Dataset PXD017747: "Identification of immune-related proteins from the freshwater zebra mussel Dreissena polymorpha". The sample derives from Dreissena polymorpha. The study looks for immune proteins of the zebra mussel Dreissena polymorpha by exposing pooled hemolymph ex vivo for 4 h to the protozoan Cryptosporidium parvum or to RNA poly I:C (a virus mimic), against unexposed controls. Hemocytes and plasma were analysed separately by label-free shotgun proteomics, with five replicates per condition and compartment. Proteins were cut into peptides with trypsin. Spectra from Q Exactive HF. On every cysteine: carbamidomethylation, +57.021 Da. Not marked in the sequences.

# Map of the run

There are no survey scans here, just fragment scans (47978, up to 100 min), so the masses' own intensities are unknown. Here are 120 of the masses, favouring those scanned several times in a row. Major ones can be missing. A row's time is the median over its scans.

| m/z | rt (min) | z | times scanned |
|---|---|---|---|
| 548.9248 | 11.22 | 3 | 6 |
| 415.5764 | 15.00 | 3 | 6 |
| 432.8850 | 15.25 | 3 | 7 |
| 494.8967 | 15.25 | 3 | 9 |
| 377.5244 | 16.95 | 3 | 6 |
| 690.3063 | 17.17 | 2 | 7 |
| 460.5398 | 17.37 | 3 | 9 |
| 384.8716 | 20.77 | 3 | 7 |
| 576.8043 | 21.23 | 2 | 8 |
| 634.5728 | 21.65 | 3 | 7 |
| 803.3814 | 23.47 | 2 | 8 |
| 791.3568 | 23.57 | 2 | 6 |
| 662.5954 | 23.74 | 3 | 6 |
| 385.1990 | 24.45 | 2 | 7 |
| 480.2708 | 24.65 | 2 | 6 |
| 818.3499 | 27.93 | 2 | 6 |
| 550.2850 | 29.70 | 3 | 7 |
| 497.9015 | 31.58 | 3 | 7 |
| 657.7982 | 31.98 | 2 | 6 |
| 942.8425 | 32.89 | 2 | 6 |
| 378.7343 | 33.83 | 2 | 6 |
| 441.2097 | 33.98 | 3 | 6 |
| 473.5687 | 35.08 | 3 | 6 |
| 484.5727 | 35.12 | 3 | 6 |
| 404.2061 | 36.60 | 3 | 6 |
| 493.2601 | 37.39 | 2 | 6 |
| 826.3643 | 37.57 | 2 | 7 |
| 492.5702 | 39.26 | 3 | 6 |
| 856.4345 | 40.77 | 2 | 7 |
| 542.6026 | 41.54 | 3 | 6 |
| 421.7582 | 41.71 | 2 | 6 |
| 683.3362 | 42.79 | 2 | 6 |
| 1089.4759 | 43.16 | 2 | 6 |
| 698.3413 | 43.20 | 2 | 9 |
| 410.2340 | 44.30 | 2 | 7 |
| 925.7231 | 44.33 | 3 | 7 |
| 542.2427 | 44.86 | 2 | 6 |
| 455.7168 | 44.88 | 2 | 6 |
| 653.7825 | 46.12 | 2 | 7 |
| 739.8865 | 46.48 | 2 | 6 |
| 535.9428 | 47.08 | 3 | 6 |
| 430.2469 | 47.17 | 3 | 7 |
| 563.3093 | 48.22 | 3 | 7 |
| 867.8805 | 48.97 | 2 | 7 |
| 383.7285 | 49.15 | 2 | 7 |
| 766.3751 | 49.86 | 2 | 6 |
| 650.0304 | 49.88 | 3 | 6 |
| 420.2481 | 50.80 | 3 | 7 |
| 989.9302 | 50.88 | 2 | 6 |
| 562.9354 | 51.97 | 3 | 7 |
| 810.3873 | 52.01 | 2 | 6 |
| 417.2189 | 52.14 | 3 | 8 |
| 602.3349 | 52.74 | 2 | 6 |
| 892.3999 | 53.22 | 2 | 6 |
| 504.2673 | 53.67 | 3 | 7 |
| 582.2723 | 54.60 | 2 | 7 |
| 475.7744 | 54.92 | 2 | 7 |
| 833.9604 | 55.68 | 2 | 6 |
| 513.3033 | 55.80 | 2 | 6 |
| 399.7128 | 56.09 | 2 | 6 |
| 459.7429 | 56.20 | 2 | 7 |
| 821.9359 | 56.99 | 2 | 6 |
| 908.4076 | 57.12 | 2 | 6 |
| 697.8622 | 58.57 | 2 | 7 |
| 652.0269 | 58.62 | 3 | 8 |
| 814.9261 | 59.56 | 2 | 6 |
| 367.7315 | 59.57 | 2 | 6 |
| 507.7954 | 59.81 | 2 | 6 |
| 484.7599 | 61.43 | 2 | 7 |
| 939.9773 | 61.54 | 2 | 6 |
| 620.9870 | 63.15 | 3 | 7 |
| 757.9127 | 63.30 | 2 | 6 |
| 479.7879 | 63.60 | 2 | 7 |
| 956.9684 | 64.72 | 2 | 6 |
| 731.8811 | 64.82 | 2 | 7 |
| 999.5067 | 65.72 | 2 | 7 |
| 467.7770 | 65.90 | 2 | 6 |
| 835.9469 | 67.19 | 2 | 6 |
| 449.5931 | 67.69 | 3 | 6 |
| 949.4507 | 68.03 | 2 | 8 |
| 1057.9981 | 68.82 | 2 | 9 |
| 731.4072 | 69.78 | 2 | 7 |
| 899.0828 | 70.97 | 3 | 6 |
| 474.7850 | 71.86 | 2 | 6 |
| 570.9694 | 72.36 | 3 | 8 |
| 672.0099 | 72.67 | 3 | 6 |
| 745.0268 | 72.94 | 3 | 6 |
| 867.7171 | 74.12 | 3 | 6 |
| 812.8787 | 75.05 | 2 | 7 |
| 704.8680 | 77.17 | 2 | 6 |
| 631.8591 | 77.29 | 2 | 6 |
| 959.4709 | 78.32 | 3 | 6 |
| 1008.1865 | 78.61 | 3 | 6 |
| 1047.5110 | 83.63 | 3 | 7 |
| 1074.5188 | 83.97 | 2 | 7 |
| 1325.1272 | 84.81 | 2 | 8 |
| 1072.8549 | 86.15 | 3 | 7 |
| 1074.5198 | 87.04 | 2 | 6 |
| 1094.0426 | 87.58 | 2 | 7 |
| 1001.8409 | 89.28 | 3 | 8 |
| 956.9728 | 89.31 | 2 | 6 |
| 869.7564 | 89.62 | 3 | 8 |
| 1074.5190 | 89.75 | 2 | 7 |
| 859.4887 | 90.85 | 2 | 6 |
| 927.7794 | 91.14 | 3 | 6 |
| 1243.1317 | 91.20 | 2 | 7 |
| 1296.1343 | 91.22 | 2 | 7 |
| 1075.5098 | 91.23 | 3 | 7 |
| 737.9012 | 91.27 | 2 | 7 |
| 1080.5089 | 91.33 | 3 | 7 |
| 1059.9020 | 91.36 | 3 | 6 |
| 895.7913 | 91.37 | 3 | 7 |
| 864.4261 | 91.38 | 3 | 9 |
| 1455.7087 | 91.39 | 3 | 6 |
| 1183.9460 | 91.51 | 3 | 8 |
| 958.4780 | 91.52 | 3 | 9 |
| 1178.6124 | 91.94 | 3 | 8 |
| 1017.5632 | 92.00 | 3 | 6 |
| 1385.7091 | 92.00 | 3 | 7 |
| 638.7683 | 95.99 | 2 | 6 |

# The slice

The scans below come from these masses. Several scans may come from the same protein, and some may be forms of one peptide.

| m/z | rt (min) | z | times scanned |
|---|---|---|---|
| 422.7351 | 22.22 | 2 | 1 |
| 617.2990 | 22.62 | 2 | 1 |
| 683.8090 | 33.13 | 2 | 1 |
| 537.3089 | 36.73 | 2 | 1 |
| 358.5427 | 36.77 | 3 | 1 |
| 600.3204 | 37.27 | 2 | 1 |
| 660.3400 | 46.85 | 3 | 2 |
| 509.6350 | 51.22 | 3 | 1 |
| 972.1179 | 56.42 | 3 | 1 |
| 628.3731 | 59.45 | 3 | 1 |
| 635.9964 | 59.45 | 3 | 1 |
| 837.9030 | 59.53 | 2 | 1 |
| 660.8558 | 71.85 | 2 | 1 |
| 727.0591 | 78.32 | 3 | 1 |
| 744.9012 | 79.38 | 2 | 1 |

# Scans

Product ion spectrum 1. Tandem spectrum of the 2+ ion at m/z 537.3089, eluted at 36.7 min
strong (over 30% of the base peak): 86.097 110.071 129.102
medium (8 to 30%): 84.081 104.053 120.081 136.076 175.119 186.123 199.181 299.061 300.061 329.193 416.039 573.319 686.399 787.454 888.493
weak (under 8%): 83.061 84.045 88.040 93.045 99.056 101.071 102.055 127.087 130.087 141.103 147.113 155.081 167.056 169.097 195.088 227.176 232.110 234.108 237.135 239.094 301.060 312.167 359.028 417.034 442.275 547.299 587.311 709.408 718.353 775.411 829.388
Call: GKTTLMIPGR
P(correct): 99%
Marked peaks: 84.081 (K-NH3 immonium) | 86.097 (L/I immonium) | 104.053 (M immonium) | 169.097 (b2-NH3) | 175.119 (y1) | 186.123 (b2) | 312.167 (y3-NH3) | 329.193 (y3) | 442.275 (y4) | 573.319 (y5) | 686.399 (y6) | 787.454 (y7) | 888.493 (y8)

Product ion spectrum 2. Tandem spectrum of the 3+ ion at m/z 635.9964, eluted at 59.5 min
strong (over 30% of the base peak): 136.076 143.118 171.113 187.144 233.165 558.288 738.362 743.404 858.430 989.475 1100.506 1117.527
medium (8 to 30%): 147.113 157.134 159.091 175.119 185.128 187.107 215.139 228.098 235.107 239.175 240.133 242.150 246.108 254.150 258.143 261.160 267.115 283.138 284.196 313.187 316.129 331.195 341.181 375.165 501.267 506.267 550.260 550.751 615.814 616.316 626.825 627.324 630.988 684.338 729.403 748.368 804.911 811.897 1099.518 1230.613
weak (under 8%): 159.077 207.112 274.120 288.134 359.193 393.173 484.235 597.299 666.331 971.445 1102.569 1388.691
Call: VALFSGTLQMDGKGPQEK
P(correct): 99%
Marked peaks: 143.118 (a2) | 147.113 (y1) | 157.134 (internal AL-CO) | 159.077 (internal GT) | 171.113 (b2) | 185.128 (internal AL) | 187.144 (internal TL-CO) | 207.112 (internal FS-CO) | 215.139 (internal TL) | 228.098 (internal SGT-H2O) | 233.165 (internal LF-CO) | 235.107 (internal FS) | 242.150 (internal LQ) | 246.108 (internal SGT) | 258.143 (y2-H2O) | 261.160 (internal LF) | 283.138 (internal GPQ) | 284.196 (b3) | 359.193 (internal SGTL) | 393.173 (internal FSGT) | 484.235 (y4-NH3) | 501.267 (y4) | 550.260 (y10-H2O^2) | 550.751 (y10-NH3^2) | 558.288 (y5) | 615.814 (y11^2) | 666.331 (y12^2) | 738.362 (y14^2) | 743.404 (y7) | 811.897 (y15^2) | 858.430 (y8) | 989.475 (y9) | 1099.518 (y10-H2O) | 1100.506 (y10-NH3) | 1117.527 (y10) | 1230.613 (y11) | 1388.691 (y13)

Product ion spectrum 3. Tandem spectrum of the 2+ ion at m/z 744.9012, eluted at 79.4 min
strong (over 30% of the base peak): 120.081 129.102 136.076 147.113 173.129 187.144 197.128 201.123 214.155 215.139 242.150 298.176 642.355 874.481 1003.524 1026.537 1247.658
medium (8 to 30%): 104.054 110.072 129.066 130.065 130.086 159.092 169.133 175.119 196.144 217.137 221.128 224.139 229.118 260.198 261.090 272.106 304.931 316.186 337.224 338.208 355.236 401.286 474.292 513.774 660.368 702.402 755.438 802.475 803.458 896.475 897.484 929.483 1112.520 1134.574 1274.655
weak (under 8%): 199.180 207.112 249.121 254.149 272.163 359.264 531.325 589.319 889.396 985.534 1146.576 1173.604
Call: QILMEATLN[+0.9840]DVIK
P(correct): 99%
Marked peaks: 104.054 (M immonium) | 129.102 (y1-H2O) | 130.086 (y1-NH3) | 147.113 (y1) | 214.155 (a2) | 224.139 (b2-H2O) | 242.150 (b2) | 260.198 (y2) | 337.224 (b3-H2O) | 338.208 (b3-NH3) | 355.236 (b3) | 359.264 (y3) | 474.292 (y4) | 589.319 (y5) | 702.402 (y6) | 803.458 (y7) | 874.481 (y8) | 985.534 (y9-H2O) | 1003.524 (y9) | 1112.520 (b10-H2O) | 1134.574 (y10) | 1247.658 (y11)

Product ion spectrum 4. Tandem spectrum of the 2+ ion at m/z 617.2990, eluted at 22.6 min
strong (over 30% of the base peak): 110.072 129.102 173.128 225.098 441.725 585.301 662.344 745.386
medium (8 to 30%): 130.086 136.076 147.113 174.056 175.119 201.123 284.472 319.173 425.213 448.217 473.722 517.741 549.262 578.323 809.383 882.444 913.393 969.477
Call: SLSHM[+15.9949]LTESGR
P(correct): 99%
Marked peaks: 110.072 (H immonium) | 173.128 (a2) | 175.119 (y1) | 201.123 (b2) | 225.098 (internal SH) | 319.173 (y3) | 425.213 (b4) | 441.725 (y8-CH4SO^2) | 448.217 (y4) | 473.722 (y8^2) | 549.262 (y5) | 585.301 (p-CH4SO^2) | 662.344 (y6) | 745.386 (y7-CH4SO) | 809.383 (y7) | 882.444 (y8-CH4SO) | 969.477 (y9-CH4SO)

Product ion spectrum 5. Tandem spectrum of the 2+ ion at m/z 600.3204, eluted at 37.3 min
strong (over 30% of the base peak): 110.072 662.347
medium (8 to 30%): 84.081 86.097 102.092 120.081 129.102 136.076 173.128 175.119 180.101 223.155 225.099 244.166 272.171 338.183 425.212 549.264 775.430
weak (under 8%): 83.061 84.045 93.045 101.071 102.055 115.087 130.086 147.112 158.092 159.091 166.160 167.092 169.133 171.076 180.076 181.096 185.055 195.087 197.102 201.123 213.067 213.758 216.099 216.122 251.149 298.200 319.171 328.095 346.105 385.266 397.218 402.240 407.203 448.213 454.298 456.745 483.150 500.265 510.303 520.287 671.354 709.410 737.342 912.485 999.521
Call: SLSHILTESGR
P(correct): 99%
Marked peaks: 84.045 (E-H2O immonium) | 86.097 (L/I immonium) | 102.055 (E immonium) | 110.072 (H immonium) | 158.092 (y1-NH3) | 173.128 (a2) | 175.119 (y1) | 197.102 (internal SH-CO) | 201.123 (b2) | 223.155 (internal HI-CO) | 225.099 (internal SH) | 251.149 (internal HI) | 319.171 (y3) | 338.183 (internal LSH) | 397.218 (a4) | 407.203 (b4-H2O) | 425.212 (b4) | 448.213 (y4) | 456.745 (y8^2) | 500.265 (y9^2) | 520.287 (b5-H2O) | 549.264 (y5) | 662.347 (y6) | 775.430 (y7) | 912.485 (y8) | 999.521 (y9)

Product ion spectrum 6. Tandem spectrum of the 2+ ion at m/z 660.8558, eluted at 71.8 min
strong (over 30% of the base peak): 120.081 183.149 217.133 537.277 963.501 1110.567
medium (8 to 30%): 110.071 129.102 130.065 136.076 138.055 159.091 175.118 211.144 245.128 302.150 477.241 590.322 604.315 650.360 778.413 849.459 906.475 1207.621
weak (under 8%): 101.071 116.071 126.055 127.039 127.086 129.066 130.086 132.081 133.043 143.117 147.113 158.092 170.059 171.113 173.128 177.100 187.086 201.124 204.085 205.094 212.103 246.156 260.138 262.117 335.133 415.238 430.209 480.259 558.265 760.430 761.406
Call: LPFGGAQIGSAFR
P(correct): 99%
Marked peaks: 101.071 (Q immonium) | 120.081 (F immonium) | 129.066 (internal GA) | 143.117 (internal IG-CO) | 158.092 (y1-NH3) | 171.113 (internal IG) | 175.118 (y1) | 183.149 (a2) | 211.144 (b2) | 217.133 (internal PF-CO) | 245.128 (internal PF) | 262.117 (internal FGG) | 302.150 (internal PFG) | 415.238 (b4) | 430.209 (internal PFGGA) | 480.259 (y4) | 537.277 (y5) | 558.265 (internal PFGGAQ) | 604.315 (y12^2) | 650.360 (y6) | 778.413 (y7) | 849.459 (y8) | 906.475 (y9) | 963.501 (y10) | 1110.567 (y11) | 1207.621 (y12)
Probably mixed in: YGNIGIAGSPYQAVISGTGR [z=3] - 335.133 (b3) | 477.241 (y5) | 590.322 (y6) | 760.430 (y8)

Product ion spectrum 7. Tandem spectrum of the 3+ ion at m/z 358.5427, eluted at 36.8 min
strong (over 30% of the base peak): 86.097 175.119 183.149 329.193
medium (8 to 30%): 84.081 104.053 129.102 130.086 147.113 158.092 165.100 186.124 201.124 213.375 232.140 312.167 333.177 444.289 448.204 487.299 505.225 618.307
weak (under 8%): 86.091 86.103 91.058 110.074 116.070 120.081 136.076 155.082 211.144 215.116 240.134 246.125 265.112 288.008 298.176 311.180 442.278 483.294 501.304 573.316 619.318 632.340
Same neutral mass as scan 1, at another charge and at about the same time. The peaks in common include that scan's b2, y1, y3, y4 and y5.
Call: GKTTLMIPGR
P(correct): 99%
Marked peaks: 84.081 (K-NH3 immonium) | 86.097 (L/I immonium) | 104.053 (M immonium) | 155.082 (internal PG) | 158.092 (y1-NH3) | 165.100 (y3^2) | 175.119 (y1) | 183.149 (internal IP-CO) | 186.124 (b2) | 211.144 (internal IP) | 215.116 (y2-NH3) | 232.140 (y2) | 311.180 (y3-H2O) | 312.167 (y3-NH3) | 329.193 (y3) | 442.278 (y4) | 483.294 (b5-H2O) | 501.304 (b5) | 573.316 (y5) | 632.340 (b6)

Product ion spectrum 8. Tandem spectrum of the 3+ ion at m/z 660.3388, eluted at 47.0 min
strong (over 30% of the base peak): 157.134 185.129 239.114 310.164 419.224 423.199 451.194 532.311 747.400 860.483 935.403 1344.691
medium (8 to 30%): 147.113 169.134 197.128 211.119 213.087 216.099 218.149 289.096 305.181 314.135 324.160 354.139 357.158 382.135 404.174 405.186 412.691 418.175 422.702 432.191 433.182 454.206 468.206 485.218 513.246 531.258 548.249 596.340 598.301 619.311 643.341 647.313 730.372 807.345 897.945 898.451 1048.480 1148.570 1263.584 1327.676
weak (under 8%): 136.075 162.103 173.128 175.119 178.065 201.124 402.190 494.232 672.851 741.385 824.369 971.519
Call: no confident match

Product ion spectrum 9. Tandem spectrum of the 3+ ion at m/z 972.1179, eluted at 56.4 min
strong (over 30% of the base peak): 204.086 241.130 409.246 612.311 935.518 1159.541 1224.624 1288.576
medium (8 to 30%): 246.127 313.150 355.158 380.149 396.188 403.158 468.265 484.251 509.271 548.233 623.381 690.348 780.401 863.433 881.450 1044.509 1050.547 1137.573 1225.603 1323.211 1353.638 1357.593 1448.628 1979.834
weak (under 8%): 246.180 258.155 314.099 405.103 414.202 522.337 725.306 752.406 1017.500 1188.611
Call: TRPEQPATYDECLESSDPTNTIYVK
P(correct): 99%
Marked peaks: 241.130 (b2-NH3) | 246.180 (y2) | 258.155 (b2) | 313.150 (internal PTN) | 409.246 (y3) | 414.202 (internal PTNT) | 468.265 (y8^2) | 484.251 (b4) | 522.337 (y4) | 548.233 (internal PATYD) | 612.311 (b5) | 623.381 (y5) | 690.348 (internal PTNTIY) | 752.406 (a7) | 780.401 (b7) | 863.433 (b8-H2O) | 881.450 (b8) | 935.518 (y8) | 1044.509 (b9) | 1050.547 (y9) | 1137.573 (y10) | 1159.541 (b10) | 1224.624 (y11) | 1288.576 (b11) | 1353.638 (y12) | 1448.628 (b12) | 1979.834 (b17)

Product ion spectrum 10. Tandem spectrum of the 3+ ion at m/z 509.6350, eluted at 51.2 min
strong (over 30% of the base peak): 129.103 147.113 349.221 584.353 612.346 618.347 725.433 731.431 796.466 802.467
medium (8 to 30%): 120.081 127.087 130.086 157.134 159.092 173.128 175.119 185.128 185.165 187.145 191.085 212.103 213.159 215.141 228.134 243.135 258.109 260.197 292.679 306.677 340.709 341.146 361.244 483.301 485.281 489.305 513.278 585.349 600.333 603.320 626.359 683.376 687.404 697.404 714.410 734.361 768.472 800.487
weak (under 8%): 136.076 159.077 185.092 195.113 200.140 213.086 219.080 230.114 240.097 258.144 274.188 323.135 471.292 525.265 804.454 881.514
Call: VIRNELALEQTLK
P(correct): 50%
Other possibilities: VLRNELALEQTLK [50%]
Marked peaks under the best match: 129.103 (y1-H2O) | 130.086 (y1-NH3) | 147.113 (y1) | 157.134 (internal LA-CO) | 185.128 (internal LA) | 185.165 (a2) | 187.145 (internal TL-CO) | 212.103 (internal QT-H2O) | 213.159 (b2) | 215.141 (internal TL) | 230.114 (internal QT) | 240.097 (internal EQ-H2O) | 243.135 (internal EL) | 258.109 (internal EQ) | 260.197 (y2) | 306.677 (b5^2) | 361.244 (y3) | 471.292 (y4-H2O) | 483.301 (b4) | 489.305 (y4) | 513.278 (internal IRNE) | 584.353 (a5) | 600.333 (y5-H2O) | 612.346 (b5) | 618.347 (y5) | 714.410 (y12^2) | 725.433 (b6) | 731.431 (y6) | 768.472 (a7) | 796.466 (b7) | 802.467 (y7)

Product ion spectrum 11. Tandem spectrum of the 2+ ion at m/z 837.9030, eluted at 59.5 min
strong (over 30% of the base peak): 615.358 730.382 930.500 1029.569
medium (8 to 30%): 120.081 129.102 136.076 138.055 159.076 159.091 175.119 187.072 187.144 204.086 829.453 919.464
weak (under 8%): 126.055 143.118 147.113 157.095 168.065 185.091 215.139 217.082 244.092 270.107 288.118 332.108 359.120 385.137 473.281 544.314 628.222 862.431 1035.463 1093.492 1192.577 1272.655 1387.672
Call: DATDDQVTVDAANAIR
P(correct): 99%
Marked peaks: 159.076 (a2) | 175.119 (y1) | 187.072 (b2) | 217.082 (internal TD) | 244.092 (internal DQ) | 270.107 (b3-H2O) | 288.118 (b3) | 332.108 (internal TDD) | 359.120 (internal DDQ) | 385.137 (b4-H2O) | 473.281 (y4) | 544.314 (y5) | 615.358 (y6) | 628.222 (b6-H2O) | 730.382 (y7) | 829.453 (y8) | 930.500 (y9) | 1029.569 (y10) | 1272.655 (y12) | 1387.672 (y13)

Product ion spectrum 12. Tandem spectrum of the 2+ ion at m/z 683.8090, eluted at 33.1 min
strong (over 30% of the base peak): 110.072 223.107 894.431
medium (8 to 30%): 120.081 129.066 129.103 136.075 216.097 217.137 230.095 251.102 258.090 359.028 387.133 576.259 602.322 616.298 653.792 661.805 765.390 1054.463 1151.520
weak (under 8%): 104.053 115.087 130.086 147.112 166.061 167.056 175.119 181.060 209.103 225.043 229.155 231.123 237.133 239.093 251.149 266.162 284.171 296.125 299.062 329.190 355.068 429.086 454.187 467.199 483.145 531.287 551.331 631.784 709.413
Call: TNPCEYATTGPR
P(correct): 99%
Marked peaks: 136.075 (Y immonium) | 175.119 (y1) | 216.097 (b2) | 296.125 (b3-NH3) | 329.190 (y3) | 387.133 (internal PCE) | 531.287 (y5) | 576.259 (y10^2) | 602.322 (y6) | 765.390 (y7) | 894.431 (y8) | 1054.463 (y9) | 1151.520 (y10)

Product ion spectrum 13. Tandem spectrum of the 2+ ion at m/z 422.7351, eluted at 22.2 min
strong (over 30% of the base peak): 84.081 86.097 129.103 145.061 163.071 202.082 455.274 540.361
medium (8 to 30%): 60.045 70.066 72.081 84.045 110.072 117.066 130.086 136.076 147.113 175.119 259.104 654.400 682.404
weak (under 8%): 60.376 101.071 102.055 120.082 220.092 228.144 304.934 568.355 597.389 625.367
Call: not identified

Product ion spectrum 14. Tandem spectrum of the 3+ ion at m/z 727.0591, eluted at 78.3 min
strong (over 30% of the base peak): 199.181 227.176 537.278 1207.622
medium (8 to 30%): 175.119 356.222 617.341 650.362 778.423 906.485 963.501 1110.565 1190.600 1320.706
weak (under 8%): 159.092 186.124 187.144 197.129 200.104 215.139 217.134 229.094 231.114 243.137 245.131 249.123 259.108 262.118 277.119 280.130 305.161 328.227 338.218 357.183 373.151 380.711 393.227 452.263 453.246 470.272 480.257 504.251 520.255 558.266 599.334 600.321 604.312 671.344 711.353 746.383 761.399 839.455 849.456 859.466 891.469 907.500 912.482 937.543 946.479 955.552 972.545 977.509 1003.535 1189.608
Compared with scan 6, the neutral mass is about 858.46 Da heavier. Shared peaks include scan 6's y6, y7, y8, y9, y10, y11, y12 and y12^2.
Call: LLEFNGGKLPFGGAQIGSAFR
P(correct): 99%
Marked peaks: 175.119 (y1) | 186.124 (internal GK) | 199.181 (a2) | 200.104 (internal AQ) | 217.134 (internal PF-CO) | 227.176 (b2) | 229.094 (internal NGG) | 245.131 (internal PF) | 249.123 (internal EF-CO) | 259.108 (internal EF-H2O) | 262.118 (internal FN) | 277.119 (internal EF) | 305.161 (y2-NH3) | 328.227 (a3) | 356.222 (b3) | 380.711 (y7-H2O^2) | 393.227 (y3) | 480.257 (y4) | 520.255 (y5-NH3) | 537.278 (y5) | 558.266 (internal PFGGAQ) | 600.321 (b11-NH3^2) | 604.312 (y12^2) | 650.362 (y6) | 761.399 (y7-NH3) | 778.423 (y7) | 849.456 (y8) | 859.466 (b8) | 906.485 (y9) | 912.482 (y18^2) | 946.479 (y10-NH3) | 963.501 (y10) | 972.545 (b9) | 1110.565 (y11) | 1189.608 (y12-H2O) | 1190.600 (y12-NH3) | 1207.622 (y12) | 1320.706 (y13)

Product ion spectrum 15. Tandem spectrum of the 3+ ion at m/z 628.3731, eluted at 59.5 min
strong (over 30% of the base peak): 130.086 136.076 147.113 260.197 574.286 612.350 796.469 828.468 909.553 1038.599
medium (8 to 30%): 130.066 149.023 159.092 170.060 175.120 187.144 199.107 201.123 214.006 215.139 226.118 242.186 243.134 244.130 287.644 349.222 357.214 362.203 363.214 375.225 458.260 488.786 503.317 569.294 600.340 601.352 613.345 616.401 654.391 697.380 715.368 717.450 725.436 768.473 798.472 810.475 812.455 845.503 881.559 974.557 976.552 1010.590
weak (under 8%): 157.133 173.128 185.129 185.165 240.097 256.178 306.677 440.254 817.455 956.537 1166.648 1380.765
Call: VIRNELALEQTLKDIK
P(correct): 50%
Other possibilities: VLRNELALEQTLKDIK [50%]
Marked peaks under the best match: 130.086 (y1-NH3) | 147.113 (y1) | 157.133 (internal LA-CO) | 185.129 (internal LA) | 185.165 (a2) | 187.144 (internal TL-CO) | 215.139 (internal TL) | 242.186 (y2-H2O) | 243.134 (internal EL) | 244.130 (internal KD) | 260.197 (y2) | 306.677 (b5^2) | 357.214 (y3-H2O) | 363.214 (b6^2) | 375.225 (y3) | 458.260 (internal TLKD) | 503.317 (y4) | 612.350 (b5) | 616.401 (y5) | 717.450 (y6) | 725.436 (b6) | 768.473 (a7) | 796.469 (b7) | 812.455 (b14^2) | 828.468 (y7-NH3) | 845.503 (y7) | 881.559 (a8) | 909.553 (b8) | 956.537 (y8-H2O) | 974.557 (y8) | 1038.599 (b9) | 1166.648 (b10) | 1380.765 (b12)

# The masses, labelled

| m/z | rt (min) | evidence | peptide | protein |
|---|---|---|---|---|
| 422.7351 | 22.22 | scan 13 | unassigned | - |
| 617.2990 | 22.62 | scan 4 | SLSHM[+15.9949]LTESGR | Uncharacterized protein (A0A9D4JC29) |
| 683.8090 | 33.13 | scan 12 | TNPCEYATTGPR | Tyrosinase copper-binding domain-containing protein (A0A9D4E7C8) |
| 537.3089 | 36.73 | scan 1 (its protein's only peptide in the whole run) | GKTTLMIPGR | Uncharacterized protein (A0A9D4H1Q2) (rests on one peptide) |
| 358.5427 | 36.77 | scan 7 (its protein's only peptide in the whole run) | GKTTLMIPGR | Uncharacterized protein (A0A9D4H1Q2) (rests on one peptide) |
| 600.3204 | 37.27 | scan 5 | SLSHILTESGR | a variant or close relative of Uncharacterized protein (A0A9D4JC29) |
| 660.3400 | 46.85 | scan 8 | unassigned | - |
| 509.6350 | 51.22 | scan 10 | VIRNELALEQTLK (I or L uncertain) | Uncharacterized protein (A0A9D4JC29) |
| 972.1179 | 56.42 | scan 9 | TRPEQPATYDECLESSDPTNTIYVK | Tyrosinase copper-binding domain-containing protein (A0A9D4E7C8) |
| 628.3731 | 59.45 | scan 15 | VIRNELALEQTLKDIK (I or L uncertain) | Uncharacterized protein (A0A9D4JC29) |
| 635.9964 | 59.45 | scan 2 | VALFSGTLQMDGKGPQEK | glycine--tRNA ligase (A0A9D4C2M6) |
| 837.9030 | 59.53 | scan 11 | DATDDQVTVDAANAIR | Isocitrate dehydrogenase [NADP] (A0A9D4R7W7) |
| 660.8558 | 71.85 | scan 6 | LPFGGAQIGSAFR | glycine--tRNA ligase (A0A9D4C2M6) |
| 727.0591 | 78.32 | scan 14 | LLEFNGGKLPFGGAQIGSAFR | glycine--tRNA ligase (A0A9D4C2M6) |
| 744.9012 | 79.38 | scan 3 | QILMEATLN[+0.9840]DVIK | Uncharacterized protein (A0A9D4JC29) |

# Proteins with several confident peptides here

- Scans 2, 6 and 14: 3 peptides of glycine--tRNA ligase (DPMN_058679, A0A9D4C2M6). These scans cover residues 121-141 and 184-201 of its 556 residues.
- Scans 3, 4, 5, 10 and 15: 5 peptides of Uncharacterized protein (DPMN_135829, A0A9D4JC29) or of its close relatives.
- Scans 9 and 12: 2 peptides of Tyrosinase copper-binding domain-containing protein (DPMN_175475, A0A9D4E7C8). These scans cover residues 524-548 and 749-760 of its 785 residues.